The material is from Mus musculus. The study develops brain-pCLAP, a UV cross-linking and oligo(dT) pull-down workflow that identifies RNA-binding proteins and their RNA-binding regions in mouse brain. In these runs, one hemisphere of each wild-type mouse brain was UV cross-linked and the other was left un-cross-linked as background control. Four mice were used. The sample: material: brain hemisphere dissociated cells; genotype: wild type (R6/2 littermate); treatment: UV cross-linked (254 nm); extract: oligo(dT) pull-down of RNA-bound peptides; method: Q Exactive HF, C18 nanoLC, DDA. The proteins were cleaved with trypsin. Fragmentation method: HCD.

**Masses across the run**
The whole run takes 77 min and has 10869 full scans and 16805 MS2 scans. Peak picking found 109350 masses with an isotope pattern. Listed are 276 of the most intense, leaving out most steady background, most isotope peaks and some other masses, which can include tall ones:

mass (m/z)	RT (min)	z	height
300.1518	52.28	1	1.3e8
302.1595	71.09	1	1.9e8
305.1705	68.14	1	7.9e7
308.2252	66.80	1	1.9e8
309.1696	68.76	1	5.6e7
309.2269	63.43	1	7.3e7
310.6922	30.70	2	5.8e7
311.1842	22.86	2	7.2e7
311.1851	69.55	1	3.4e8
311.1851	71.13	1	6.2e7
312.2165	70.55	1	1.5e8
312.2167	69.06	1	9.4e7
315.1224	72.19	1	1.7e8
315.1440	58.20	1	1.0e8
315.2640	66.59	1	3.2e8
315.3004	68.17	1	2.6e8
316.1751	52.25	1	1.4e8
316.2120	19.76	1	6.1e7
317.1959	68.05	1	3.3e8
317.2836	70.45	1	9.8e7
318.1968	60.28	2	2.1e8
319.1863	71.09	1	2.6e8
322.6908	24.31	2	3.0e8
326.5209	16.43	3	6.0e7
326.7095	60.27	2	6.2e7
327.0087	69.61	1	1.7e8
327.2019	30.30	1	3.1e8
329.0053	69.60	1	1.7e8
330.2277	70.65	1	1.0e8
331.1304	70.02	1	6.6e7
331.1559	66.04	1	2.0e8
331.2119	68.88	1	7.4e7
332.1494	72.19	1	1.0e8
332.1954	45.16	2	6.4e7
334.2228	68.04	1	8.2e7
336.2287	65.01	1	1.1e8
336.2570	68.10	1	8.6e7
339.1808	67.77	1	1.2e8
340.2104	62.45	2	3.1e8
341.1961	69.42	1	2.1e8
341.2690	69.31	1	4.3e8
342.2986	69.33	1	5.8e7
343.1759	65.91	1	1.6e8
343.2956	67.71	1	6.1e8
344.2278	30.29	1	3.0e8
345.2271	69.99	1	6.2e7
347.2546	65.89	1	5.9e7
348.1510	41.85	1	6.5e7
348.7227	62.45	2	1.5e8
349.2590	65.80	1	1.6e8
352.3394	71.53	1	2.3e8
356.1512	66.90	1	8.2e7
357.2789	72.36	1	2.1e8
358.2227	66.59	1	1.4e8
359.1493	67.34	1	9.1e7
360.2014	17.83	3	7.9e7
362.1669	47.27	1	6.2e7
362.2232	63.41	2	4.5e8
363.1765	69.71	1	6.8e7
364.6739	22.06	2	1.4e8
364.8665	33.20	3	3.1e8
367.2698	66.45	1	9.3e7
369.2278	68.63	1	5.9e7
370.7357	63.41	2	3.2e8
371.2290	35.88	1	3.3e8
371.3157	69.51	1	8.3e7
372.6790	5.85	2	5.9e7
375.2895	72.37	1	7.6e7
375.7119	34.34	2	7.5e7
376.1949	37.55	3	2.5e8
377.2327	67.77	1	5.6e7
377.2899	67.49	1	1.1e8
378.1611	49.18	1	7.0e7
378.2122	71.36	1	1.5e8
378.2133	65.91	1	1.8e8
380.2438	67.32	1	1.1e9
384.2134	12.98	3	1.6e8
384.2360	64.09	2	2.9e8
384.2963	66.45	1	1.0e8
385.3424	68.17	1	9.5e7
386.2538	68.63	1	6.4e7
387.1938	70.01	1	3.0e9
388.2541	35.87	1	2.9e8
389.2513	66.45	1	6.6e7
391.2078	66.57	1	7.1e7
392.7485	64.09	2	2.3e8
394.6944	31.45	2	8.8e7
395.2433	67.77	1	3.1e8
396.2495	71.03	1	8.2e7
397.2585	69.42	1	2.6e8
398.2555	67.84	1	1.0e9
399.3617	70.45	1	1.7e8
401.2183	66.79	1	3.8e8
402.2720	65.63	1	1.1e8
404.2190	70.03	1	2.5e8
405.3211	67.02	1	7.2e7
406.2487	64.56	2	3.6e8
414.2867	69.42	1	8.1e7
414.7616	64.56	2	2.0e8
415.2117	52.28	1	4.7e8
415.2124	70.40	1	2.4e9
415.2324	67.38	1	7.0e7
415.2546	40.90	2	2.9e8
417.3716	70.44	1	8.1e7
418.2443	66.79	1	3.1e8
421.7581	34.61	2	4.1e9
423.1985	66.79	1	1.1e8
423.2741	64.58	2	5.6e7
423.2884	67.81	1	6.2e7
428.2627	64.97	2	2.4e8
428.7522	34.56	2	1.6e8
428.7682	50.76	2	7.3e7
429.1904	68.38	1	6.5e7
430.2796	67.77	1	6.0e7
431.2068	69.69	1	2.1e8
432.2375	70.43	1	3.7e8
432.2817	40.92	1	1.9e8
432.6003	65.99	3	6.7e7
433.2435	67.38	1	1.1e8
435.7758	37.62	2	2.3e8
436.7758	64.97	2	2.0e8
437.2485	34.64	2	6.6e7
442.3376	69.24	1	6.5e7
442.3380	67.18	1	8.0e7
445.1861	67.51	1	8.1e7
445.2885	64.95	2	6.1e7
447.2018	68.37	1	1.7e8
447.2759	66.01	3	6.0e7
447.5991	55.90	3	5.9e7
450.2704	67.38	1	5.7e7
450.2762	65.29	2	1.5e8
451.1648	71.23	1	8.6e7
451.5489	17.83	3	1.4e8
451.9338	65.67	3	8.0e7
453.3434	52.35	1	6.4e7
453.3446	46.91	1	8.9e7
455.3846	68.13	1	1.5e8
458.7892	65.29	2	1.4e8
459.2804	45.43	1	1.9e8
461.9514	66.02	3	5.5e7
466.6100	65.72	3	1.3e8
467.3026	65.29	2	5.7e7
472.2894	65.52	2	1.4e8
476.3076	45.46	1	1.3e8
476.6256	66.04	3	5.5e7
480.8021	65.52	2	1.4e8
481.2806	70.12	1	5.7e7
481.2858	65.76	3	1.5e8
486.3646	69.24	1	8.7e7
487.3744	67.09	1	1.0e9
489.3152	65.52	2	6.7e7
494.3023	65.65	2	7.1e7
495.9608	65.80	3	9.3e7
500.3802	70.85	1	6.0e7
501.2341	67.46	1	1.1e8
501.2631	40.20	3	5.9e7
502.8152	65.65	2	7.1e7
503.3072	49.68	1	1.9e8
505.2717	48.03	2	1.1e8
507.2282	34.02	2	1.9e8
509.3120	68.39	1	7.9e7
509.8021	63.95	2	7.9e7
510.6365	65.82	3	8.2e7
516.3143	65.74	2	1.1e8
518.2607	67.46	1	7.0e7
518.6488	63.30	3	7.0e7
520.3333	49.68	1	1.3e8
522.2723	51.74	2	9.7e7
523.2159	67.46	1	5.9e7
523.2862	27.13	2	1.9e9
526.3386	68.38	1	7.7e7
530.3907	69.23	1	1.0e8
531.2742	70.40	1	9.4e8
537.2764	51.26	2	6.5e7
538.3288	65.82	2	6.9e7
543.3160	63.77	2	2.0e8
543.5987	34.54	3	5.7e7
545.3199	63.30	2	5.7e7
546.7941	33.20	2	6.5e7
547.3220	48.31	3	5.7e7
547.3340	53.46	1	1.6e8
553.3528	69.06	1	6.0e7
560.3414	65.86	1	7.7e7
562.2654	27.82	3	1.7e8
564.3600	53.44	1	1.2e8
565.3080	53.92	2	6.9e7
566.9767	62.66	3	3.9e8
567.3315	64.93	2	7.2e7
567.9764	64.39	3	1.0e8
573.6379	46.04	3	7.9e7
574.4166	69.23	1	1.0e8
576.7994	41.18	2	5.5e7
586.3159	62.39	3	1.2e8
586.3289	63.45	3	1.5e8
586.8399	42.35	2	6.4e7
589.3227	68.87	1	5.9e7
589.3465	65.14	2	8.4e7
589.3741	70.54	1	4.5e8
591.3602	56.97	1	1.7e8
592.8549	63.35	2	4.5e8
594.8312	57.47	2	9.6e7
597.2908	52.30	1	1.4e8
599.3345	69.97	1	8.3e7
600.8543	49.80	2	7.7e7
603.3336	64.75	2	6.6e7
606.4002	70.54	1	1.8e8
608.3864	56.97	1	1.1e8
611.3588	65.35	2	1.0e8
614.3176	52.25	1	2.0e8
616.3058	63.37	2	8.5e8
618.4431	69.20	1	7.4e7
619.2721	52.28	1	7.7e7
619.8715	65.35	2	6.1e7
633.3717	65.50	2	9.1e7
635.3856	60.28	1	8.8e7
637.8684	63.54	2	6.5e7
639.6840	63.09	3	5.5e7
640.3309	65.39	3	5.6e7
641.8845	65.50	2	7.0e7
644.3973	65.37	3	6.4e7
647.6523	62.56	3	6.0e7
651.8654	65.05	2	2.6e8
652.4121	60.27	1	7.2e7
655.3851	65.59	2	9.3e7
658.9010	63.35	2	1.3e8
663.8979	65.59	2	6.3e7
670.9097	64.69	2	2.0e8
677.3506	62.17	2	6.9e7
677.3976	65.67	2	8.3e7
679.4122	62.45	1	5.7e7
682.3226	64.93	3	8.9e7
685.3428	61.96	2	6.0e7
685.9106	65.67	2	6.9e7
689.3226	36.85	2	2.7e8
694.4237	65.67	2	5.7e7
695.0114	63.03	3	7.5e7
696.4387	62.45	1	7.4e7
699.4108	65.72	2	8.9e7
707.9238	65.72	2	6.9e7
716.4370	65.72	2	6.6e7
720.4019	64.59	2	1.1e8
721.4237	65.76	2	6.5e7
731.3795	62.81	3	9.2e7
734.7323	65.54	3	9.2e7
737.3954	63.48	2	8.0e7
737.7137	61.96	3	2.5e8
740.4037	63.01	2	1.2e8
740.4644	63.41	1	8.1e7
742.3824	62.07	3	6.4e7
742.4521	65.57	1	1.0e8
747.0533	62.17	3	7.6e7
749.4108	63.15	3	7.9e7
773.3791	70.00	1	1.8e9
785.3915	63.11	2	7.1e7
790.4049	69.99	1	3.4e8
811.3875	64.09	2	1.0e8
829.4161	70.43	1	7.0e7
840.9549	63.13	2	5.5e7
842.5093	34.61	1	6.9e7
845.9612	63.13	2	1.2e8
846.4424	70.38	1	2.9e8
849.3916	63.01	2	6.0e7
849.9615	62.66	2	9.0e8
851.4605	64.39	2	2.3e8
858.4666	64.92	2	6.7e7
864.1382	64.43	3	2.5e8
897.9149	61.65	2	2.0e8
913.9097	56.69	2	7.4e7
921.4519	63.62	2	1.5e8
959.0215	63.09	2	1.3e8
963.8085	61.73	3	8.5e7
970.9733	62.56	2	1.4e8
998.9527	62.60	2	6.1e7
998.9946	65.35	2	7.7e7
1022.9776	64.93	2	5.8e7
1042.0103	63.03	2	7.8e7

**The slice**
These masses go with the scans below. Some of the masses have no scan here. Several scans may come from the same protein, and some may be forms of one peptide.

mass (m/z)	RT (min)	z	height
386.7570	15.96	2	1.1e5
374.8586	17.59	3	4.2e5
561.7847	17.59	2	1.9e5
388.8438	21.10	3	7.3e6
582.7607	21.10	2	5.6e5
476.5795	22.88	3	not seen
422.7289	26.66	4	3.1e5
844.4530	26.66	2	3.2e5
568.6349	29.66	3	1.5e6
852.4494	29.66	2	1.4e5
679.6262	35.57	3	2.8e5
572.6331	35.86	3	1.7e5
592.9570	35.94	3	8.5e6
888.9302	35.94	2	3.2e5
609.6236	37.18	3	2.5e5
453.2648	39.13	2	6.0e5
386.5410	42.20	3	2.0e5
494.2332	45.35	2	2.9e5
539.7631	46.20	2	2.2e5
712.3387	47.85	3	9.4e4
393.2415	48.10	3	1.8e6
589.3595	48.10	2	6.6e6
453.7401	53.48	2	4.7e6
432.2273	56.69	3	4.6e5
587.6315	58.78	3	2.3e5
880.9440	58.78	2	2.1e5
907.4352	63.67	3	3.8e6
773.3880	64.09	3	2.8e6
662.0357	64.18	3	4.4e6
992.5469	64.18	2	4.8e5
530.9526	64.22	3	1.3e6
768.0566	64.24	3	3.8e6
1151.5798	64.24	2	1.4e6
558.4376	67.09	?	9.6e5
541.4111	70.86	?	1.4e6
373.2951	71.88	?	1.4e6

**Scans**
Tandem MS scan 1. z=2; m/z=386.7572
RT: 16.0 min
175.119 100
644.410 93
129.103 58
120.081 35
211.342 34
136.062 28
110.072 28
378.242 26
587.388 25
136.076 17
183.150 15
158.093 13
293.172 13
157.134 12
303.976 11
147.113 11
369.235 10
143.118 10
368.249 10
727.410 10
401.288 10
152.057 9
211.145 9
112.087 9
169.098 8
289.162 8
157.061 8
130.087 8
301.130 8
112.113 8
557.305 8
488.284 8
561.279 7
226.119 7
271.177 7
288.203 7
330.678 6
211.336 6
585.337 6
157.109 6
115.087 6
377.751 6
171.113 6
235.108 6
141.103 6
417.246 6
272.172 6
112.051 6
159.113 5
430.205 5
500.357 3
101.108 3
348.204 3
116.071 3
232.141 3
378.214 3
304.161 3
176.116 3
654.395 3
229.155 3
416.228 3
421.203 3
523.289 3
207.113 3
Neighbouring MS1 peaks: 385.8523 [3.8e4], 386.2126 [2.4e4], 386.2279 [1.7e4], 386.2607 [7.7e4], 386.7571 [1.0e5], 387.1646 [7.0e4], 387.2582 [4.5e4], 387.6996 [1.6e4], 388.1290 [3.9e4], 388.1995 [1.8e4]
Rank 1: KGSVILR [99%]
Protein: A-type potassium channel modulatory protein DPP6 (Dpp6, Q9Z218)
Peaks accounted for: 175.119 (y1+); 288.203 (y2+); 401.288 (y3+); 500.357 (y4+); 587.388 (y5+); 644.410 (y6+); 157.109 (y1-H2O+); 158.093 (y1-NH3+); 271.177 (y2-NH3+); 169.098 (b2-NH3+); 101.108 (a1+); 377.751 (p-H2O++); 378.242 (p-NH3++); 112.087 (imm. R-NH3)

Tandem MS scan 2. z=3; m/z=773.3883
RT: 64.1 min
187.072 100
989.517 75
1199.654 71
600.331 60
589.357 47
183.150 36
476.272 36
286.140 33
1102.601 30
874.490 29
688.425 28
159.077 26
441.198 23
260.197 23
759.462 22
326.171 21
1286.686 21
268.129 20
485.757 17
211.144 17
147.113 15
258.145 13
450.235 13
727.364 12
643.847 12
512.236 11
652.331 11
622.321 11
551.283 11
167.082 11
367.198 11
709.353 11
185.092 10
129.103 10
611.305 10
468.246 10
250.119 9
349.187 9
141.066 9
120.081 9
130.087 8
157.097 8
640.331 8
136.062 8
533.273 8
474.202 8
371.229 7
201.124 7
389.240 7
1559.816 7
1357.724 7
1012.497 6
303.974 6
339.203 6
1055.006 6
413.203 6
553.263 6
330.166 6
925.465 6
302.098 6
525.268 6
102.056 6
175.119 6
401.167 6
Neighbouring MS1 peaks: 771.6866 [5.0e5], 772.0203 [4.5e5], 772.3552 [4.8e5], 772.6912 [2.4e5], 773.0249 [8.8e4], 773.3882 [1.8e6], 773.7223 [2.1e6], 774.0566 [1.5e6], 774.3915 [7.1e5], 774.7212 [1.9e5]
Rank 1: GEVP(+15.99)C(+57.02)TVTTASPLDDAVLSELK [70%]
Protein: ATP synthase peripheral stalk subunit OSCP, mitochondrial (Atp5po, Q9DB20), if the peptide is right
Peaks accounted for: 147.113 (y1+); 260.197 (y2+); 389.240 (y3+); 476.272 (y4+); 589.357 (y5+); 688.425 (y6+); 759.462 (y7+); 874.490 (y8+); 989.517 (y9+); 1102.601 (y10+); 1199.654 (y11+); 600.331 (y11++); 1286.686 (y12+); 643.847 (y12++); 1357.724 (y13+); 1559.816 (y15+); 187.072 (b2+); 286.140 (b3+); 129.103 (y1-H2O+); 130.087 (y1-NH3+); 371.229 (y3-H2O+); 268.129 (b3-H2O+); 159.077 (a2+); 258.145 (a3+); 157.097 (internal SP-CO); 167.082 (internal SP-H2O); 183.150 (internal PL-CO); 185.092 (internal SP); 201.124 (internal TV); 211.144 (internal PL); 302.098 (internal DDA); 326.171 (internal PLD); 330.166 (internal LSE); 401.167 (internal DDAV); 413.203 (internal SPLD); 441.198 (internal PLDD); 474.202 (internal VP(+15.99)C(+57.02)T); 512.236 (internal PLDDA); 611.305 (internal PLDDAV); 102.056 (imm. E)

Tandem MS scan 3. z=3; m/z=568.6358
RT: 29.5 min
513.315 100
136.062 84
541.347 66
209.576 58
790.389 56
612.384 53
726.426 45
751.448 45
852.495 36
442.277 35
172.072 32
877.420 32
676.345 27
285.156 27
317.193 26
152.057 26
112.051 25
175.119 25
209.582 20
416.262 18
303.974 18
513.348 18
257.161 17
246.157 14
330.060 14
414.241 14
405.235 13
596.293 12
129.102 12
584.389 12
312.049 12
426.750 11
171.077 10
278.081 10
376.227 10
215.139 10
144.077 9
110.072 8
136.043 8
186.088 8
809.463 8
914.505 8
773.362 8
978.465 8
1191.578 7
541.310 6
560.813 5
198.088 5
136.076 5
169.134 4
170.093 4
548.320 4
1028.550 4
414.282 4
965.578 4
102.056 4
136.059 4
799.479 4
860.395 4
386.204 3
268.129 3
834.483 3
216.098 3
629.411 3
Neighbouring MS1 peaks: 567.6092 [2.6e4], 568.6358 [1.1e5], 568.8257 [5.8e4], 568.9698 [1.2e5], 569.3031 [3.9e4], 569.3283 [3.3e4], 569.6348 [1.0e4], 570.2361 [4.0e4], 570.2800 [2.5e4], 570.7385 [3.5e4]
Rank 1: RTALVANTSNM(+31.99)PVAAR [90%]
Protein: V-type proton ATPase catalytic subunit A (Atp6v1a, P50516)
Peaks accounted for: 175.119 (y1+); 246.157 (y2+); 317.193 (y3+); 416.262 (y4+); 513.315 (y5+); 257.161 (y5++); 676.345 (y6+); 790.389 (y7+); 877.420 (y8+); 978.465 (y9+); 442.277 (b4+); 541.347 (b5+); 612.384 (b6+); 726.426 (b7+); 414.241 (b8++); 914.505 (b9+); 1028.550 (b10+); 1191.578 (b11+); 596.293 (b11++); 773.362 (y7-NH3+); 860.395 (y8-NH3+); 809.463 (b8-H2O+); 405.235 (b8-H2O++); 414.282 (a4+); 513.348 (a5+); 584.389 (a6+); 186.088 (internal AN); 198.088 (internal NT-H2O); 216.098 (internal NT); 278.081 (internal NM(+31.99)); 285.156 (internal VAN); 386.204 (internal VANT)

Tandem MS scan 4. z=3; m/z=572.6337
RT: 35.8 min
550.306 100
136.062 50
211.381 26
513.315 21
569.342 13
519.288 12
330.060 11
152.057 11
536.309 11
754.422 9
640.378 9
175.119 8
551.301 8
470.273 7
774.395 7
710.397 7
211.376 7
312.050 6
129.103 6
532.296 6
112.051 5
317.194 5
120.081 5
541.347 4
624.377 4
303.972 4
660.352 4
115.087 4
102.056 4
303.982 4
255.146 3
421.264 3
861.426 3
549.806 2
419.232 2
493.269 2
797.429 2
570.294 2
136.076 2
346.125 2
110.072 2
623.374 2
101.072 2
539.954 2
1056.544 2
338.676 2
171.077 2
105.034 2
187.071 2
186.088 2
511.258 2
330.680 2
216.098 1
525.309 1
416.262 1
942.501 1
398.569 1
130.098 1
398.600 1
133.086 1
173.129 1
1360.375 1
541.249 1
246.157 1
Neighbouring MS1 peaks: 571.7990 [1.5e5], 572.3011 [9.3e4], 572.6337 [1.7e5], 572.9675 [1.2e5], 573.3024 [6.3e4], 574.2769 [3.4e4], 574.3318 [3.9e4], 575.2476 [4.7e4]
Relative to scan 3, this peptide measures about 11.99 Da heavier. Shared peaks include scan 3's y1+, y2+, y3+, y4+ and y5+.
Rank 1: (+27.99)-RTALVANTSNM(+15.99)PVAAR [80%]
Protein: V-type proton ATPase catalytic subunit A (Atp6v1a, P50516), if the peptide is right
Peaks accounted for: 175.119 (y1+); 246.157 (y2+); 317.194 (y3+); 416.262 (y4+); 513.315 (y5+); 660.352 (y6+); 330.680 (y6++); 774.395 (y7+); 861.426 (y8+); 470.273 (b4+); 569.342 (b5+); 640.378 (b6+); 754.422 (b7+); 942.501 (b9+); 1056.544 (b10+); 710.397 (y7-CH4SO+); 797.429 (y8-CH4SO+); 419.232 (b8-H2O++); 541.347 (a5+); 551.301 (p-CH4SO+++)

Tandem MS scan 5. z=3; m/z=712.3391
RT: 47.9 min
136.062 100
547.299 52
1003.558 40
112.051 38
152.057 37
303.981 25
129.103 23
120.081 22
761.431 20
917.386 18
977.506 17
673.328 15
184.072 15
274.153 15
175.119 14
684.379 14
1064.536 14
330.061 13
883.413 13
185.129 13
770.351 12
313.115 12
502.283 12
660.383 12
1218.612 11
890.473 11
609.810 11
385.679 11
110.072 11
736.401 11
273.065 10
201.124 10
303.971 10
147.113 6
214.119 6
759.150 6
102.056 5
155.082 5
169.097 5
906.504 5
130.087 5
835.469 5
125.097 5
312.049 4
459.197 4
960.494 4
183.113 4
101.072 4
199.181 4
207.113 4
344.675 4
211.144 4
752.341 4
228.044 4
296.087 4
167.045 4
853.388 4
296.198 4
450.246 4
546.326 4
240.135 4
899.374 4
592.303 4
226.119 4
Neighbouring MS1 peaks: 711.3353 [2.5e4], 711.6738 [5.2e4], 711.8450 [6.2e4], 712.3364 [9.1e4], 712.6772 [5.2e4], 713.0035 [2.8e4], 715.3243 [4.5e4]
Rank 1: EVHGISM(+15.99)M(+15.99)PGSSETLPAGFR [99%]
Protein: Liprin-alpha-2 (Ppfia2, Q8BSS9)
Peaks accounted for: 175.119 (y1+); 450.246 (y4+); 547.299 (y5+); 274.153 (y5++); 660.383 (y6+); 761.431 (y7+); 890.473 (y8+); 977.506 (y9+); 1064.536 (y10+); 1218.612 (y12+); 609.810 (y12++); 770.351 (b7+); 385.679 (b7++); 917.386 (b8+); 459.197 (b8++); 752.341 (b7-H2O+); 853.388 (b8-CH4SO+); 899.374 (b8-H2O+); 102.056 (a1+); 201.124 (a2+); 226.119 (internal PAG); 110.072 (imm. H); 120.081 (imm. F)

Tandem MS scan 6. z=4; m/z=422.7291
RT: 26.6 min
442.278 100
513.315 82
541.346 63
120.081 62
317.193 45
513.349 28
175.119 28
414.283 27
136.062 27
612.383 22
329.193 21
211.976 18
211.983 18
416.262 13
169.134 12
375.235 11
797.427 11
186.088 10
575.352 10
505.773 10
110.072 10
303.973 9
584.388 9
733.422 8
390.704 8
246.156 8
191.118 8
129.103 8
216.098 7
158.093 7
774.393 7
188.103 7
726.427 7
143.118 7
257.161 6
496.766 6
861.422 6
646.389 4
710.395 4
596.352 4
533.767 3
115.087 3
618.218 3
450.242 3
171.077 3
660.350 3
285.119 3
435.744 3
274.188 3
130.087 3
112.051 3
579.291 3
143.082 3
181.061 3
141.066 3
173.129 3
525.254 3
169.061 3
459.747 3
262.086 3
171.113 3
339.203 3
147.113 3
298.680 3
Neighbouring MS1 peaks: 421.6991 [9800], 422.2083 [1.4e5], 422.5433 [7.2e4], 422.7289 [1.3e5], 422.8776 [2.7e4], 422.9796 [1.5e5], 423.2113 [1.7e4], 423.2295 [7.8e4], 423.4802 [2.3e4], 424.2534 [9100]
Relative to scan 3, the neutral mass is about 16.00 Da lighter. Shared peaks include scan 3's b6+, b7+, y1+, y2+, y3+, y4+, y5+ and y5++. Moved by the same mass: scan 3's y6+ to 660.350, y7+ to 774.393, y8+ to 861.422.
Rank 1: RTALVANTSNM(+15.99)PVAAR [99%]
Protein: V-type proton ATPase catalytic subunit A (Atp6v1a, P50516)
Peaks accounted for: 175.119 (y1+); 246.156 (y2+); 317.193 (y3+); 416.262 (y4+); 513.315 (y5+); 257.161 (y5++); 660.350 (y6+); 774.393 (y7+); 861.422 (y8+); 329.193 (b3+); 442.278 (b4+); 541.346 (b5+); 612.383 (b6+); 726.427 (b7+); 158.093 (y1-NH3+); 596.352 (y6-CH4SO+); 710.395 (y7-CH4SO+); 797.427 (y8-CH4SO+); 505.773 (b10-H2O++); 579.291 (b11-H2O++); 414.283 (a4+); 513.349 (a5+); 584.388 (a6+); 115.087 (internal AA-CO); 143.082 (internal AA); 143.118 (internal VA-CO); 171.113 (internal VA); 186.088 (internal AN); 188.103 (internal NT-CO); 216.098 (internal NT); 262.086 (internal NM(+15.99)); 339.203 (internal PVAA)

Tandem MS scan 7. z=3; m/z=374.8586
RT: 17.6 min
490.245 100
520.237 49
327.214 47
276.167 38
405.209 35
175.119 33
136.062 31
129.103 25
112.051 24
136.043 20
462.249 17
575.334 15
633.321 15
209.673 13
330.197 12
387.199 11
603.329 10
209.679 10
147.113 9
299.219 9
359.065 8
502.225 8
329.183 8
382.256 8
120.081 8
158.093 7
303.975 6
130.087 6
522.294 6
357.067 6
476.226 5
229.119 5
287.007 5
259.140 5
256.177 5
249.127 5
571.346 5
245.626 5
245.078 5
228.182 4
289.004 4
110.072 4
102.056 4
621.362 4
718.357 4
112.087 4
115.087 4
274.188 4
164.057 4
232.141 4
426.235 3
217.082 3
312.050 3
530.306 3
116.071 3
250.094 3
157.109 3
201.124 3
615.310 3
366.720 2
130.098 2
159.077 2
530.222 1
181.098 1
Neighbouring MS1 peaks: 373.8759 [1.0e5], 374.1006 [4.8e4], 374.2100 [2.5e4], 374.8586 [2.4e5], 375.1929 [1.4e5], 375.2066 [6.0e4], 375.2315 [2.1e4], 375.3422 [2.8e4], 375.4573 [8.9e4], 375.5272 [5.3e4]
Rank 1: RVAM(+31.99)IDETR [90%]
Protein: MICOS complex subunit Mic60 (Immt, Q8CAQ8)
Peaks accounted for: 175.119 (y1+); 276.167 (y2+); 405.209 (y3+); 520.237 (y4+); 633.321 (y5+); 256.177 (b2+); 327.214 (b3+); 490.245 (b4+); 245.626 (b4++); 603.329 (b5+); 718.357 (b6+); 157.109 (y1-H2O+); 158.093 (y1-NH3+); 259.140 (y2-NH3+); 387.199 (y3-H2O+); 502.225 (y4-H2O+); 615.310 (y5-H2O+); 228.182 (a2+); 299.219 (a3+); 462.249 (a4+); 575.334 (a5+); 201.124 (internal ID-CO); 217.082 (internal DE-CO); 229.119 (internal ID); 245.078 (internal DE); 102.056 (imm. E); 112.087 (imm. R-NH3)

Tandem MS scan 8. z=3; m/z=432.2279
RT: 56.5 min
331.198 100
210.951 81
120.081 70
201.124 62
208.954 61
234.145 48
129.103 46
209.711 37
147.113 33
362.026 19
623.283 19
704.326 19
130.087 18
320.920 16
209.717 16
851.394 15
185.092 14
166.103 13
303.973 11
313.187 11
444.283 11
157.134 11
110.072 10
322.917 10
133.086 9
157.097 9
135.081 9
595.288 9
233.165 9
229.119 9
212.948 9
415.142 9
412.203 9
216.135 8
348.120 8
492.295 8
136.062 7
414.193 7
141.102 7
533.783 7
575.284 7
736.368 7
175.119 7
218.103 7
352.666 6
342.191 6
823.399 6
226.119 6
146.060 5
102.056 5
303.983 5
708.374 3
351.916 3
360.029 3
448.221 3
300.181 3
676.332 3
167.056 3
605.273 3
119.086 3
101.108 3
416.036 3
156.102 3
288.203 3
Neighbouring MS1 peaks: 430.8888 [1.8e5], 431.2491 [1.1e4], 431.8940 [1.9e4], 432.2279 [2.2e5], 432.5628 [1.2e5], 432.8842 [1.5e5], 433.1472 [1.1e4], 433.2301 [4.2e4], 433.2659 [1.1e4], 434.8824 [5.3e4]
Rank 1: DIKW(+31.99)EFIPSK [90%]
Protein: V-type proton ATPase catalytic subunit A (Atp6v1a, P50516)
Peaks accounted for: 147.113 (y1+); 234.145 (y2+); 331.198 (y3+); 166.103 (y3++); 444.283 (y4+); 533.783 (y8++); 229.119 (b2+); 575.284 (b4+); 704.326 (b5+); 352.666 (b5++); 851.394 (b6+); 129.103 (y1-H2O+); 130.087 (y1-NH3+); 216.135 (y2-H2O+); 313.187 (y3-H2O+); 157.097 (y3-H2O++); 201.124 (a2+); 676.332 (a5+); 823.399 (a6+); 185.092 (internal PS); 348.120 (internal W(+31.99)E); 623.283 (internal KW(+31.99)EF); 101.108 (imm. K); 102.056 (imm. E); 120.081 (imm. F)

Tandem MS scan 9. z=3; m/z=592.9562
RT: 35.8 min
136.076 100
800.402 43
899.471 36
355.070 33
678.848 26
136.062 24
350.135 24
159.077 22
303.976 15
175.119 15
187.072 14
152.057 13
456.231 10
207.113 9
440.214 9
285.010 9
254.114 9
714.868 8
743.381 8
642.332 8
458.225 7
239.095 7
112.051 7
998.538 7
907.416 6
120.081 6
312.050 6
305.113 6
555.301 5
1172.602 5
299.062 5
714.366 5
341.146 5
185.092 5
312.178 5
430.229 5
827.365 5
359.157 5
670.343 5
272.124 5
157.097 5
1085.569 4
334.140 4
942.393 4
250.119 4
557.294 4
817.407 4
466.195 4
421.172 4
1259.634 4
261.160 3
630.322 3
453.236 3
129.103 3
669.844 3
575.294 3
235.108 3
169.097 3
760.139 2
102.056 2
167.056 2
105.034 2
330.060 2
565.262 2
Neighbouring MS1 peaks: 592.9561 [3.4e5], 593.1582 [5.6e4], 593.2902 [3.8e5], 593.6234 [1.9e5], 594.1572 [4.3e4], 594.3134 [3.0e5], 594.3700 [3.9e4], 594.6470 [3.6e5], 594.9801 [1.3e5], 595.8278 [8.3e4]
Rank 1: DAYAPSSSVVGTSVGSHR [99%]
Protein: RNA-binding protein 15 (Rbm15, Q0VBL3)
Peaks accounted for: 175.119 (y1+); 312.178 (y2+); 456.231 (y4+); 555.301 (y5+); 642.332 (y6+); 743.381 (y7+); 800.402 (y8+); 899.471 (y9+); 998.538 (y10+); 1085.569 (y11+); 1172.602 (y12+); 1259.634 (y13+); 630.322 (y13++); 678.848 (y14++); 714.366 (y15++); 187.072 (b2+); 350.135 (b3+); 421.172 (b4+); 669.844 (y14-H2O++); 159.077 (a2+); 129.103 (internal VG-CO); 157.097 (internal VG); 169.097 (internal AP); 185.092 (internal PS); 207.113 (internal AY-CO); 235.108 (internal AY); 254.114 (internal PSS-H2O); 272.124 (internal PSS); 359.157 (internal PSSS); 458.225 (internal PSSSV); 557.294 (internal PSSSVV); 136.076 (imm. Y); 670.343 (y14-H2O++ isotope); 714.868 (y15++ isotope)

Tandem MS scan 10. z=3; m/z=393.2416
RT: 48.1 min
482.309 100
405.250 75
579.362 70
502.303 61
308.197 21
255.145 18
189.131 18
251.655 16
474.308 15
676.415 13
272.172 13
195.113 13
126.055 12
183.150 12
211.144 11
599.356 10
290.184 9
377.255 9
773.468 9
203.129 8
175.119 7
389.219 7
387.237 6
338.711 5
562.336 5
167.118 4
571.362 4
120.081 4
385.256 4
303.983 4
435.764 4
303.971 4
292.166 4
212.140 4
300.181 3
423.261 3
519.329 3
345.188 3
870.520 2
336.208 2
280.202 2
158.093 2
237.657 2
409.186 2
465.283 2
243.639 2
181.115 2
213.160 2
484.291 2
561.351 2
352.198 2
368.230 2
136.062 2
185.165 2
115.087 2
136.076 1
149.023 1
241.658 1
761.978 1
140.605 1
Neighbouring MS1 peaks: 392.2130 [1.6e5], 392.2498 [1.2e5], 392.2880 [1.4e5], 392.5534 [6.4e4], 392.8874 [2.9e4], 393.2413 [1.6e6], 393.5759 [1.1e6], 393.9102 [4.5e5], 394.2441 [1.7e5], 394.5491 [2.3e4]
Rank 1: LPPPPPPPLPR [98%]
Protein: RNA-binding protein 15 (Rbm15, Q0VBL3)
Peaks accounted for: 175.119 (y1+); 272.172 (y2+); 385.256 (y3+); 482.309 (y4+); 241.658 (y4++); 579.362 (y5+); 290.184 (y5++); 676.415 (y6+); 338.711 (y6++); 773.468 (y7+); 387.237 (y7++); 870.520 (y8+); 435.764 (y8++); 484.291 (y9++); 211.144 (b2+); 308.197 (b3+); 405.250 (b4+); 502.303 (b5+); 599.356 (b6+); 158.093 (y1-NH3+); 255.145 (y2-NH3+); 368.230 (y3-NH3+); 465.283 (y4-NH3+); 562.336 (y5-NH3+); 183.150 (a2+); 280.202 (a3+); 377.255 (a4+); 474.308 (a5+); 571.362 (a6+); 167.118 (internal PP-CO); 195.113 (internal PP); 292.166 (internal PPP); 389.219 (internal PPPP)

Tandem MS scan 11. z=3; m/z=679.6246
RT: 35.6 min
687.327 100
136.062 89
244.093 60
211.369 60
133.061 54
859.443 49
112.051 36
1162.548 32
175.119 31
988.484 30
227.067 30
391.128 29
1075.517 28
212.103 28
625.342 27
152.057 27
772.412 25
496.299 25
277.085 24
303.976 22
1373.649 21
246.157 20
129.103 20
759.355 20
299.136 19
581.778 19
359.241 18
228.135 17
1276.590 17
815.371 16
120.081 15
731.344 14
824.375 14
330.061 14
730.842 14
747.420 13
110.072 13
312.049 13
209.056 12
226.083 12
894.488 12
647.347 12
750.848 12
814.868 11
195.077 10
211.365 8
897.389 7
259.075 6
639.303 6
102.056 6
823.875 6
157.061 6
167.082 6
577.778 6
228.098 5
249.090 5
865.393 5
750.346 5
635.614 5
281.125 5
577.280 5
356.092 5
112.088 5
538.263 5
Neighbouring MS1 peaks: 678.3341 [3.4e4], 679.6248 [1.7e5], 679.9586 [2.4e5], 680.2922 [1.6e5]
Rank 1: DQM(+15.99)EGSPNSSESFEHIAR [99%]
Protein: Protein PRRC2C (Prrc2c, Q3TLH4)
Peaks accounted for: 175.119 (y1+); 246.157 (y2+); 359.241 (y3+); 496.299 (y4+); 625.342 (y5+); 772.412 (y6+); 859.443 (y7+); 988.484 (y8+); 1075.517 (y9+); 538.263 (y9++); 1162.548 (y10+); 581.778 (y10++); 1276.590 (y11+); 1373.649 (y12+); 687.327 (y12++); 730.842 (y13++); 759.355 (y14++); 823.875 (y15++); 897.389 (y16++); 244.093 (b2+); 391.128 (b3+); 750.346 (y14-H2O++); 814.868 (y15-H2O++); 865.393 (y16-CH4SO++); 226.083 (b2-H2O+); 227.067 (b2-NH3+); 212.103 (internal PN); 249.090 (internal M(+15.99)E-CO); 259.075 (internal M(+15.99)E-H2O); 277.085 (internal M(+15.99)E); 281.125 (internal SPN-H2O); 299.136 (internal SPN); 102.056 (imm. E); 110.072 (imm. H); 112.088 (imm. R-NH3); 120.081 (imm. F); 731.344 (y13++ isotope); 815.371 (y15-H2O++ isotope)

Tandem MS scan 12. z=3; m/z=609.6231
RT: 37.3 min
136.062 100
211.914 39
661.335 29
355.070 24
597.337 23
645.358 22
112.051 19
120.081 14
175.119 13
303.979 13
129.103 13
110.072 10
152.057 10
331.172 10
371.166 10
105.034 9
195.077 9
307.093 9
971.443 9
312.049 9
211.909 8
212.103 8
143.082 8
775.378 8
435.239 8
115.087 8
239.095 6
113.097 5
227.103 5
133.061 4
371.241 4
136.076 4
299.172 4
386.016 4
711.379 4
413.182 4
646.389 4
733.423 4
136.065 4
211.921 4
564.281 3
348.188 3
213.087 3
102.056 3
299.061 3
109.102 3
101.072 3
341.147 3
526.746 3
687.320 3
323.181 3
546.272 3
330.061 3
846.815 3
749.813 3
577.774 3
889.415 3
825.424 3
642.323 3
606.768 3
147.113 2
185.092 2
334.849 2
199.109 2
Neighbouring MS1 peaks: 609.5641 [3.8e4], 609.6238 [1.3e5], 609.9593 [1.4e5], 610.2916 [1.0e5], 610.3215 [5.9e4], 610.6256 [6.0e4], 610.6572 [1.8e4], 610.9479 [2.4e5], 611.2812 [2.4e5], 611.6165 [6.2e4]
Rank 1: NPEISHM(+15.99)LNNPELM(+15.99)R [99%]
Protein: Ubiquilin-4 (Ubqln4, Q99NB8)
Peaks accounted for: 175.119 (y1+); 435.239 (y3+); 564.281 (y4+); 661.335 (y5+); 331.172 (y5++); 775.378 (y6+); 889.415 (y7+); 687.320 (y11++); 212.103 (b2+); 341.147 (b3+); 413.182 (b7++); 526.746 (b9++); 371.241 (y3-CH4SO+); 546.272 (y4-H2O+); 597.337 (y5-CH4SO+); 299.172 (y5-CH4SO++); 711.379 (y6-CH4SO+); 825.424 (y7-CH4SO+); 195.077 (b2-NH3+); 102.056 (imm. E); 110.072 (imm. H)

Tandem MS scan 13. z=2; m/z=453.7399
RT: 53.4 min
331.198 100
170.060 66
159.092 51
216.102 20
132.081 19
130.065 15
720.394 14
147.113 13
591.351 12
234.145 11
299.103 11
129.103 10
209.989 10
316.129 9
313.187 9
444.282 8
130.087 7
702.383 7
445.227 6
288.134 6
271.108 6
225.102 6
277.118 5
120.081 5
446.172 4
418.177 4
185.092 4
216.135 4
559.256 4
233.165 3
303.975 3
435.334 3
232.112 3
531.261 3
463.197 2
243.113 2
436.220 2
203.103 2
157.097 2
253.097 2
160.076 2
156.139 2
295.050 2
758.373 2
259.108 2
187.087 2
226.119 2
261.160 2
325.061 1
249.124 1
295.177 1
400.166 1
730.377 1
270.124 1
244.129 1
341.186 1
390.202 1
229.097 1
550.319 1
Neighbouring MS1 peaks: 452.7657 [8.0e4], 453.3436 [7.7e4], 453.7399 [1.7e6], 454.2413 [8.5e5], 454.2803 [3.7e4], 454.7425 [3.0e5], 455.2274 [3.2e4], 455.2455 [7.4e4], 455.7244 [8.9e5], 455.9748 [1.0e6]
Compared with scan 8, this peptide measures about 388.20 Da lighter. Shared peaks include scan 8's y1+, y2+, y3+ and y4+. Moved by the same mass: that scan's b5+ to 316.129 (b2+ here), b6+ to 463.197 (b3+ here).
Rank 1: WEFIPSK [99%]
Protein: V-type proton ATPase catalytic subunit A (Atp6v1a, P50516)
Peaks accounted for: 147.113 (y1+); 234.145 (y2+); 331.198 (y3+); 444.282 (y4+); 591.351 (y5+); 720.394 (y6+); 316.129 (b2+); 463.197 (b3+); 129.103 (y1-H2O+); 130.087 (y1-NH3+); 216.135 (y2-H2O+); 313.187 (y3-H2O+); 702.383 (y6-H2O+); 288.134 (a2+); 445.227 (p-NH3++); 157.097 (internal PS-CO); 185.092 (internal PS); 233.165 (internal FI-CO); 249.124 (internal EF-CO); 259.108 (internal EF-H2O); 261.160 (internal FI); 277.118 (internal EF); 390.202 (internal EFI); 120.081 (imm. F); 159.092 (imm. W)

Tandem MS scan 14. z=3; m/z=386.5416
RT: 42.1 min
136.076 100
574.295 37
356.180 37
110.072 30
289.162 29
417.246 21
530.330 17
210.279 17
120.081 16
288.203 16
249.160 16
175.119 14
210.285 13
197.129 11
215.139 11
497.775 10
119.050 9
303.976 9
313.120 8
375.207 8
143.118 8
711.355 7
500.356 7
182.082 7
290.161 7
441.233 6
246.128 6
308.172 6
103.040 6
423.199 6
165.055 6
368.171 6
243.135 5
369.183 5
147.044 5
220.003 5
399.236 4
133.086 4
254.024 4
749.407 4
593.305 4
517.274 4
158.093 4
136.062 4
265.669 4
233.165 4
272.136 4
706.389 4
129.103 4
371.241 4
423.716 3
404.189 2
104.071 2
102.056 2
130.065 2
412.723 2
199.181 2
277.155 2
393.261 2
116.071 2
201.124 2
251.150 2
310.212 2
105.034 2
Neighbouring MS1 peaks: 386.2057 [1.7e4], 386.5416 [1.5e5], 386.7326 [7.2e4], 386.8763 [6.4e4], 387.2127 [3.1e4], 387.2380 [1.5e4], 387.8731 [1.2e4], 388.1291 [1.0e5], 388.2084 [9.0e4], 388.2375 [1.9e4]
Rank 1: YLGLHGLDNR [99%]
Protein: A-type potassium channel modulatory protein DPP6 (Dpp6, Q9Z218)
Peaks accounted for: 175.119 (y1+); 289.162 (y2+); 404.189 (y3+); 517.274 (y4+); 574.295 (y5+); 711.355 (y6+); 356.180 (y6++); 412.723 (y7++); 441.233 (y8++); 497.775 (y9++); 277.155 (b2+); 158.093 (y1-NH3+); 272.136 (y2-NH3+); 249.160 (a2+); 251.150 (internal LH); 308.172 (internal GLH); 423.199 (internal HGLD); 110.072 (imm. H); 136.076 (imm. Y)

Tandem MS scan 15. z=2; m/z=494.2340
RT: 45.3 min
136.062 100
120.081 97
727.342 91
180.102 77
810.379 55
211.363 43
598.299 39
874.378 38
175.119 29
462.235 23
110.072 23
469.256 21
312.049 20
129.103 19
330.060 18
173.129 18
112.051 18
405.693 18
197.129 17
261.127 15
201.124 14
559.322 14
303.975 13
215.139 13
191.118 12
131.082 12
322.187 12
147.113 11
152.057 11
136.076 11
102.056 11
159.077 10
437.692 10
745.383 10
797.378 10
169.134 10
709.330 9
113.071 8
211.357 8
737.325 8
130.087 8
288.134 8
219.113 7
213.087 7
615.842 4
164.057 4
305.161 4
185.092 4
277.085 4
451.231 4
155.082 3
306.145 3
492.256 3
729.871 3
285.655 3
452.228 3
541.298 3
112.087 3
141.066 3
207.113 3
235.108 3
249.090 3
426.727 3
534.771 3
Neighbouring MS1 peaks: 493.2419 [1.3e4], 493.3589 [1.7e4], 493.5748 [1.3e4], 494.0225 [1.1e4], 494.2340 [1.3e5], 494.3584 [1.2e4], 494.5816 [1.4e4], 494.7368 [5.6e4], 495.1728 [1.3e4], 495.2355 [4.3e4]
Rank 1: LM(+15.99)EEFFR [70%] or IM(+15.99)EEFFR [30%]
Protein: Dual specificity calcium/calmodulin-dependent 3',5'-cyclic nucleotide phosphodiesterase 1B (Pde1b, Q01065) (or a close relative)
Peaks accounted for (best match): 175.119 (y1+); 322.187 (y2+); 469.256 (y3+); 598.299 (y4+); 727.342 (y5+); 874.378 (y6+); 437.692 (y6++); 261.127 (b2+); 305.161 (y2-NH3+); 452.228 (y3-NH3+); 709.330 (y5-H2O+); 810.379 (y6-CH4SO+); 405.693 (y6-CH4SO++); 197.129 (b2-CH4SO+); 462.235 (p-CH4SO++); 102.056 (imm. E); 112.087 (imm. R-NH3); 120.081 (imm. F)

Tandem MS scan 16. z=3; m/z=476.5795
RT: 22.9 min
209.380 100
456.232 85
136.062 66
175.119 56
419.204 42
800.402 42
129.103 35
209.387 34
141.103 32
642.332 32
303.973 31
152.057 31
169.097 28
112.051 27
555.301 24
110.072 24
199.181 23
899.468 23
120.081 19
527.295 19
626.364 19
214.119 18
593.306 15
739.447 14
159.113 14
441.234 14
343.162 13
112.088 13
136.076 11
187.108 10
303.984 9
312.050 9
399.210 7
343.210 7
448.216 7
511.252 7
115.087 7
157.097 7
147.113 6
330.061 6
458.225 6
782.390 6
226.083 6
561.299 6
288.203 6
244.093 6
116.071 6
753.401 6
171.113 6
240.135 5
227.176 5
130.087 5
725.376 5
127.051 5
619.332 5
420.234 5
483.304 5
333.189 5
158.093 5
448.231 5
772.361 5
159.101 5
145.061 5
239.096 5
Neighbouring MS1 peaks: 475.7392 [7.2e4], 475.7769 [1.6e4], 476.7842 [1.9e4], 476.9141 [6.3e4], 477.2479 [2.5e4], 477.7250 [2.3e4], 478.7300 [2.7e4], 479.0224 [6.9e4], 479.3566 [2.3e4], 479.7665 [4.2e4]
Compared with scan 9, the neutral mass is about 349.13 Da lighter. Shared peaks include that scan's y1+, y4+, y5+, y6+, y8+ and y9+.
Rank 1: APSSSVVGTSVGSHR [99%]
Protein: RNA-binding protein 15 (Rbm15, Q0VBL3)
Peaks accounted for: 175.119 (y1+); 399.210 (y3+); 456.232 (y4+); 555.301 (y5+); 642.332 (y6+); 800.402 (y8+); 899.468 (y9+); 169.097 (b2+); 343.162 (b4+); 158.093 (y1-NH3+); 725.376 (y7-H2O+); 782.390 (y8-H2O+); 441.234 (y9-H2O++); 511.252 (b6-H2O+); 141.103 (a2+); 458.225 (internal PSSSV); 110.072 (imm. H); 112.088 (imm. R-NH3)

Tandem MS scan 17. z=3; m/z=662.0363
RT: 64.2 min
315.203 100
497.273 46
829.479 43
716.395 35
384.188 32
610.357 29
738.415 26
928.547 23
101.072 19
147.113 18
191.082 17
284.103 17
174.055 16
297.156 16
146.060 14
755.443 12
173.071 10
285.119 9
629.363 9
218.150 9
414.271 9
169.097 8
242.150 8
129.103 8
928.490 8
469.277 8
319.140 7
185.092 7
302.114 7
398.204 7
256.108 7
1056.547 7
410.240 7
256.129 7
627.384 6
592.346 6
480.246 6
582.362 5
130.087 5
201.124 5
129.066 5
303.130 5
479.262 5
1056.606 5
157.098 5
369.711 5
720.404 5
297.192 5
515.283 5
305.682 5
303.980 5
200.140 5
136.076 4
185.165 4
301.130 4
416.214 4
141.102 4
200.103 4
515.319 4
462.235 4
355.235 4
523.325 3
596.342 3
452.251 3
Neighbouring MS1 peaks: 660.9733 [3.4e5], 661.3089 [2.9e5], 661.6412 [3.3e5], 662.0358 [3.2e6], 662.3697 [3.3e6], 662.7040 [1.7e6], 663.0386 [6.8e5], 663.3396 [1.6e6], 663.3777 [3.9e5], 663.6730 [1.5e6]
Rank 1: SPAQILQW(+3.99)QVLSNTVPAK [90%]
Protein: Kappa-casein (CSN3, P02668, Bos taurus), a common contaminant
Peaks accounted for: 147.113 (y1+); 218.150 (y2+); 315.203 (y3+); 414.271 (y4+); 515.319 (y5+); 629.363 (y6+); 716.395 (y7+); 829.479 (y8+); 928.547 (y9+); 1056.606 (y10+); 185.092 (b2+); 256.129 (b3+); 384.188 (b4+); 497.273 (b5+); 610.357 (b6+); 738.415 (b7+); 928.490 (b8+); 1056.547 (b9+); 129.103 (y1-H2O+); 130.087 (y1-NH3+); 200.140 (y2-H2O+); 201.124 (y2-NH3+); 297.192 (y3-H2O+); 479.262 (b5-H2O+); 480.246 (b5-NH3+); 592.346 (b6-H2O+); 720.404 (b7-H2O+); 157.098 (a2+); 469.277 (a5+); 582.362 (a6+); 141.102 (internal PA-CO); 169.097 (internal PA); 200.103 (internal AQ); 242.150 (internal QI); 285.119 (internal SNT-H2O); 297.156 (internal PAQ); 303.130 (internal SNT); 319.140 (internal QW(+3.99)); 355.235 (internal QIL); 410.240 (internal PAQI); 416.214 (internal LSNT); 523.325 (internal PAQIL); 101.072 (imm. Q)

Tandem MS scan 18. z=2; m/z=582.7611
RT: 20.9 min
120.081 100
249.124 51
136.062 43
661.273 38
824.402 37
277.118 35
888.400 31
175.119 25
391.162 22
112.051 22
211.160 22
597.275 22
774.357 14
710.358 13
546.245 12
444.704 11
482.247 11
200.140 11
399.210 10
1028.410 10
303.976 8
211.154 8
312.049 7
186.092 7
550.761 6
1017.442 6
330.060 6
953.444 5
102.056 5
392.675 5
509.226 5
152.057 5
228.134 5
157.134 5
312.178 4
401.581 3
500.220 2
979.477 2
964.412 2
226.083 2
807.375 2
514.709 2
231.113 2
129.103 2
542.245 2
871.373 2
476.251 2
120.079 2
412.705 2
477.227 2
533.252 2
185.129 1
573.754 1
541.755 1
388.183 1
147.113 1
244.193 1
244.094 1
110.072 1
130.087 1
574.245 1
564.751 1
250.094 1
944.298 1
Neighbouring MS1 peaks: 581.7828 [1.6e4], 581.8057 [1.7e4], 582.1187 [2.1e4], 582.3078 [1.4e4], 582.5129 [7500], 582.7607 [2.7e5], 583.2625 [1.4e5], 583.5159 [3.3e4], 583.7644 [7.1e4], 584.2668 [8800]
Rank 1: FENLDM(+15.99)SHR [99%]
Protein: RNA-binding protein 15 (Rbm15, Q0VBL3)
Peaks accounted for: 175.119 (y1+); 312.178 (y2+); 399.210 (y3+); 546.245 (y4+); 661.273 (y5+); 774.357 (y6+); 888.400 (y7+); 444.704 (y7++); 1017.442 (y8+); 509.226 (y8++); 277.118 (b2+); 391.162 (b3+); 482.247 (y4-CH4SO+); 597.275 (y5-CH4SO+); 710.358 (y6-CH4SO+); 824.402 (y7-CH4SO+); 871.373 (y7-NH3+); 412.705 (y7-CH4SO++); 953.444 (y8-CH4SO+); 477.227 (y8-CH4SO++); 500.220 (y8-H2O++); 249.124 (a2+); 550.761 (p-CH4SO++); 573.754 (p-H2O++); 574.245 (p-NH3++); 200.140 (internal NL-CO); 226.083 (internal EN-H2O); 228.134 (internal NL); 244.094 (internal EN); 102.056 (imm. E); 110.072 (imm. H); 120.081 (imm. F)

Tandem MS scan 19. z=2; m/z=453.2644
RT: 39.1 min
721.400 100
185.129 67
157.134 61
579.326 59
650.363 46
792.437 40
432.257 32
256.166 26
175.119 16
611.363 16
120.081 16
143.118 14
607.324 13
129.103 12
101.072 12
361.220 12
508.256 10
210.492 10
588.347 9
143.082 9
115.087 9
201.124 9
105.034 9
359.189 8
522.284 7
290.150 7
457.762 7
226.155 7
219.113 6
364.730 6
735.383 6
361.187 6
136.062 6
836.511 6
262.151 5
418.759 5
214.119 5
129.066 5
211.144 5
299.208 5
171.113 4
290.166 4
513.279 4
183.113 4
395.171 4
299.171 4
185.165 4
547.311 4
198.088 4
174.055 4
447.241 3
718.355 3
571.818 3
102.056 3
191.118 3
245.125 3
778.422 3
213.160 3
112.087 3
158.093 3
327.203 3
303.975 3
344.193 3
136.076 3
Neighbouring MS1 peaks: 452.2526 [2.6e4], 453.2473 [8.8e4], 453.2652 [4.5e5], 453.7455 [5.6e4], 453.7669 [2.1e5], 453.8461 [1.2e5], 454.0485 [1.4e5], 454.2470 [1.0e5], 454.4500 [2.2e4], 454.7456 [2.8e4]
Rank 1: LAAAFAVSR [99%]
Protein: Trifunctional enzyme subunit beta, mitochondrial (Hadhb, Q99JY0)
Peaks accounted for: 175.119 (y1+); 262.151 (y2+); 361.220 (y3+); 432.257 (y4+); 579.326 (y5+); 290.166 (y5++); 650.363 (y6+); 721.400 (y7+); 792.437 (y8+); 185.129 (b2+); 256.166 (b3+); 327.203 (b4+); 158.093 (y1-NH3+); 245.125 (y2-NH3+); 344.193 (y3-NH3+); 157.134 (a2+); 299.208 (a4+); 115.087 (internal AA-CO); 143.082 (internal AA); 143.118 (internal AV-CO); 171.113 (internal AV); 191.118 (internal AF-CO); 214.119 (internal AAA); 219.113 (internal AF); 290.150 (internal AAF); 361.187 (internal AAAF); 112.087 (imm. R-NH3); 120.081 (imm. F)

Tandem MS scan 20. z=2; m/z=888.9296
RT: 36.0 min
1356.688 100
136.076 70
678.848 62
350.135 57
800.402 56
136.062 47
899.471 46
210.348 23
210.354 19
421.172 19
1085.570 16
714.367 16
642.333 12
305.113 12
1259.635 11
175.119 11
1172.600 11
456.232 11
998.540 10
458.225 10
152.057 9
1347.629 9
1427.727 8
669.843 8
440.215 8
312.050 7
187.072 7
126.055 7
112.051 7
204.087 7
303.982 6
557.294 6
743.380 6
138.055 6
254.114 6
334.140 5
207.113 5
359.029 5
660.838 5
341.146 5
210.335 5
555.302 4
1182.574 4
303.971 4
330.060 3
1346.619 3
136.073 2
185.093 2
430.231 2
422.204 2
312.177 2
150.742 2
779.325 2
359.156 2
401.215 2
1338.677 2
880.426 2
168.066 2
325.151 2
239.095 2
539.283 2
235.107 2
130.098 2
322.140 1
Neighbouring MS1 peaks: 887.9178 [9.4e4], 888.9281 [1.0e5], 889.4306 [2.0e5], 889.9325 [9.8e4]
The same neutral mass as scan 9, in a different charge state and at about the same time. Shared peaks include that scan's y8+, y9+, y10+, y11+, y12+, y13+, y14++ and y15++.
Rank 1: DAYAPSSSVVGTSVGSHR [99%]
Protein: RNA-binding protein 15 (Rbm15, Q0VBL3)
Peaks accounted for: 175.119 (y1+); 312.177 (y2+); 456.232 (y4+); 555.302 (y5+); 642.333 (y6+); 743.380 (y7+); 800.402 (y8+); 899.471 (y9+); 998.540 (y10+); 1085.570 (y11+); 1172.600 (y12+); 1259.635 (y13+); 1356.688 (y14+); 678.848 (y14++); 1427.727 (y15+); 714.367 (y15++); 187.072 (b2+); 350.135 (b3+); 421.172 (b4+); 779.325 (b8+); 1338.677 (y14-H2O+); 669.843 (y14-H2O++); 322.140 (a3+); 185.093 (internal PS); 207.113 (internal AY-CO); 235.107 (internal AY); 359.156 (internal PSSS); 458.225 (internal PSSSV); 557.294 (internal PSSSVV); 136.076 (imm. Y)

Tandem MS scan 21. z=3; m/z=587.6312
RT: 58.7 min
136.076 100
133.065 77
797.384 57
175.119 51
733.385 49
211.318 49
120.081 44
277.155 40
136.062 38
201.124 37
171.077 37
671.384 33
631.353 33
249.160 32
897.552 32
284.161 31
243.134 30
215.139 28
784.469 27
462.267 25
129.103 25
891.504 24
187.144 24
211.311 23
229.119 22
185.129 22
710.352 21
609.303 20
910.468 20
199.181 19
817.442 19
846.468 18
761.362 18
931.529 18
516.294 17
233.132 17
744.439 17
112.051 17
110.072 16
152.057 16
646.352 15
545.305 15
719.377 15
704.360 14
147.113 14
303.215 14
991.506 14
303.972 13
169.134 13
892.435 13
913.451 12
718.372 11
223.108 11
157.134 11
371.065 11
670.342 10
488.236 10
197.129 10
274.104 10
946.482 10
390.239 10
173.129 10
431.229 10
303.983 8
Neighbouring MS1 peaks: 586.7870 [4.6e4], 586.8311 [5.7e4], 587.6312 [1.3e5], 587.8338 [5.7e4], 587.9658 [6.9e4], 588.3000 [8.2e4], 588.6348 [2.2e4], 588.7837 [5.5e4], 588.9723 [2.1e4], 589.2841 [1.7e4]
Rank 1: ITDTGLSYLSTM(+15.99)SSLR [99%]
Protein: F-box/LRR-repeat protein 16 (Fbxl16, A2RT62)
Peaks accounted for: 175.119 (y1+); 462.267 (y4+); 609.303 (y5+); 710.352 (y6+); 797.384 (y7+); 910.468 (y8+); 215.139 (b2+); 488.236 (b5+); 545.305 (y5-CH4SO+); 646.352 (y6-CH4SO+); 733.385 (y7-CH4SO+); 846.468 (y8-CH4SO+); 197.129 (b2-H2O+); 670.342 (b7-H2O+); 946.482 (b9-H2O+); 187.144 (a2+); 274.104 (internal DTG); 136.076 (imm. Y)

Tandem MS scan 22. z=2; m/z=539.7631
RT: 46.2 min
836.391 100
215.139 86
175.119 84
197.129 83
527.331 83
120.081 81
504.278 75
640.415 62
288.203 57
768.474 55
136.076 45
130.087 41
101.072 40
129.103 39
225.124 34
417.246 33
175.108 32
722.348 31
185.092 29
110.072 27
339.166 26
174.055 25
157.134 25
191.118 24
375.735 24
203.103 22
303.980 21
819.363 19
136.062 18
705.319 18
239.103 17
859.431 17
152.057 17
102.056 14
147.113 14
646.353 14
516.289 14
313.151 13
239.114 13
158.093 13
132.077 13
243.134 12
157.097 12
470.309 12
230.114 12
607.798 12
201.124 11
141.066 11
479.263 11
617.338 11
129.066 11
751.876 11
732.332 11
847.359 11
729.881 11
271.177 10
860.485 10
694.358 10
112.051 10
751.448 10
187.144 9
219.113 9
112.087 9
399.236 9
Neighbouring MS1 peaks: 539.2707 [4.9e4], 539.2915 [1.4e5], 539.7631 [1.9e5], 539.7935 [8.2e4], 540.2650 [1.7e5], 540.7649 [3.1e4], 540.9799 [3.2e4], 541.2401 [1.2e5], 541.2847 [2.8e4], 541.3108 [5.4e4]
Rank 1: ELNW(+31.99)SELR [90%]
Protein: Glycerol-3-phosphate dehydrogenase, mitochondrial (Gpd2, Q64521)
Peaks accounted for: 175.119 (y1+); 288.203 (y2+); 417.246 (y3+); 504.278 (y4+); 722.348 (y5+); 836.391 (y6+); 243.134 (b2+); 158.093 (y1-NH3+); 271.177 (y2-NH3+); 399.236 (y3-H2O+); 705.319 (y5-NH3+); 819.363 (y6-NH3+); 225.124 (b2-H2O+); 339.166 (b3-H2O+); 102.056 (a1+); 215.139 (a2+); 112.087 (imm. R-NH3)

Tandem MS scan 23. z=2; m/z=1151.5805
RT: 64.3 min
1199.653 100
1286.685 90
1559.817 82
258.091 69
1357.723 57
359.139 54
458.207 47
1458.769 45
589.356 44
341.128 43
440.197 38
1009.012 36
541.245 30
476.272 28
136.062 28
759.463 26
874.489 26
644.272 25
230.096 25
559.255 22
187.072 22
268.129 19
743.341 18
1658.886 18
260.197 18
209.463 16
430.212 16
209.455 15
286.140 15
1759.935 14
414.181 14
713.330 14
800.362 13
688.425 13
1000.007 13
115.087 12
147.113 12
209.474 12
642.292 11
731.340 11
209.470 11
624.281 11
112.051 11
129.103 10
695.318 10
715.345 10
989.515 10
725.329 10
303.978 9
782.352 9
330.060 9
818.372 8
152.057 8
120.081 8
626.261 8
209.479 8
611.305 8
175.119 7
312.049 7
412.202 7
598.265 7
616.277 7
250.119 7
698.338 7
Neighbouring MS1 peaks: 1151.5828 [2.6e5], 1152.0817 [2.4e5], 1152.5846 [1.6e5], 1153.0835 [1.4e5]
Rank 1: GEVPC(+57.02)TVTTASPLDDAVLSELK [99%]
Protein: ATP synthase peripheral stalk subunit OSCP, mitochondrial (Atp5po, Q9DB20)
Peaks accounted for: 147.113 (y1+); 260.197 (y2+); 476.272 (y4+); 589.356 (y5+); 688.425 (y6+); 759.463 (y7+); 874.489 (y8+); 989.515 (y9+); 1199.653 (y11+); 1286.685 (y12+); 1357.723 (y13+); 1458.769 (y14+); 1559.817 (y15+); 1658.886 (y16+); 1759.935 (y17+); 1009.012 (y19++); 187.072 (b2+); 286.140 (b3+); 644.272 (b6+); 743.341 (b7+); 129.103 (y1-H2O+); 1000.007 (y19-H2O++); 268.129 (b3-H2O+); 626.261 (b6-H2O+); 725.329 (b7-H2O+); 616.277 (a6+); 715.345 (a7+); 230.096 (internal PC(+57.02)-CO); 258.091 (internal PC(+57.02)); 341.128 (internal PC(+57.02)T-H2O); 359.139 (internal PC(+57.02)T); 458.207 (internal VPC(+57.02)T); 559.255 (internal PC(+57.02)TVT); 611.305 (internal PLDDAV)

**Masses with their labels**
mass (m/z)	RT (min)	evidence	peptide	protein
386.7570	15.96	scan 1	KGSVILR	Dpp6
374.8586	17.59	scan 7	RVAM(+31.99)IDETR	Immt
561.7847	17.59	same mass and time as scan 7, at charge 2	RVAM(+31.99)IDETR	Immt
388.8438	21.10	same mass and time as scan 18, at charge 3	FENLDM(+15.99)SHR	Rbm15
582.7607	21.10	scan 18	FENLDM(+15.99)SHR	Rbm15
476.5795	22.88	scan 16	APSSSVVGTSVGSHR	Rbm15
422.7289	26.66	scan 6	RTALVANTSNM(+15.99)PVAAR	Atp6v1a
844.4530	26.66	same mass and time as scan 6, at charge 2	RTALVANTSNM(+15.99)PVAAR	Atp6v1a
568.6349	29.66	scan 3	RTALVANTSNM(+31.99)PVAAR	Atp6v1a
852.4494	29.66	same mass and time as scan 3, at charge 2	RTALVANTSNM(+31.99)PVAAR	Atp6v1a
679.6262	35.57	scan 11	DQM(+15.99)EGSPNSSESFEHIAR	Prrc2c
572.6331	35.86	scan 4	(+27.99)-RTALVANTSNM(+15.99)PVAAR (uncertain)	Atp6v1a, if the peptide is right
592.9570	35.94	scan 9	DAYAPSSSVVGTSVGSHR	Rbm15
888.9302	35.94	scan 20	DAYAPSSSVVGTSVGSHR	Rbm15
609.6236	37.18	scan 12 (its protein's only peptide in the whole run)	NPEISHM(+15.99)LNNPELM(+15.99)R	Ubqln4 (rests on one peptide)
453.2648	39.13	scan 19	LAAAFAVSR	Hadhb
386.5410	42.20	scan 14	YLGLHGLDNR	Dpp6
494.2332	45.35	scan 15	LM(+15.99)EEFFR (I or L uncertain)	Pde1b (or a close relative)
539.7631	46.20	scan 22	ELNW(+31.99)SELR	Gpd2
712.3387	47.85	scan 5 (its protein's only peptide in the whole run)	EVHGISM(+15.99)M(+15.99)PGSSETLPAGFR	Ppfia2 (rests on one peptide)
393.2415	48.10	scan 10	LPPPPPPPLPR	Rbm15
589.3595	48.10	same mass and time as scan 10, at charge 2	LPPPPPPPLPR	Rbm15
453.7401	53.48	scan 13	WEFIPSK	Atp6v1a
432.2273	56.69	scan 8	DIKW(+31.99)EFIPSK	Atp6v1a
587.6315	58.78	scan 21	ITDTGLSYLSTM(+15.99)SSLR	Fbxl16
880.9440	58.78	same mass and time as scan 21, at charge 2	ITDTGLSYLSTM(+15.99)SSLR	Fbxl16
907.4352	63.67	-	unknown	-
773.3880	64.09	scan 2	GEVP(+15.99)C(+57.02)TVTTASPLDDAVLSELK (uncertain)	Atp5po, if the peptide is right
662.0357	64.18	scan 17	SPAQILQW(+3.99)QVLSNTVPAK	CSN3 of Bos taurus, a contaminant
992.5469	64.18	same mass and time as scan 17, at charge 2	SPAQILQW(+3.99)QVLSNTVPAK	CSN3 of Bos taurus, a contaminant
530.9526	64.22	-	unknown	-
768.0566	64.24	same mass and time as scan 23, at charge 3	GEVPC(+57.02)TVTTASPLDDAVLSELK	Atp5po
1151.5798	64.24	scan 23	GEVPC(+57.02)TVTTASPLDDAVLSELK	Atp5po
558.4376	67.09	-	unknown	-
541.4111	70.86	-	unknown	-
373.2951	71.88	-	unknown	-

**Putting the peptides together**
- Scans 1 and 14: 2 peptides of A-type potassium channel modulatory protein DPP6 (Dpp6, Q9Z218). These scans cover residues 101-107 and 695-704 of its 804 residues.
- Scans 3, 6, 8 and 13: 3 peptides of V-type proton ATPase catalytic subunit A (Atp6v1a, P50516). These scans cover residues 130-139 and 308-323 of its 617 residues. Scan 4 may belong here too.
- Scans 9, 10, 16, 18 and 20: 4 peptides of RNA-binding protein 15 (Rbm15, Q0VBL3). These scans cover residues 263-280, 314-324 and 420-428 of its 962 residues.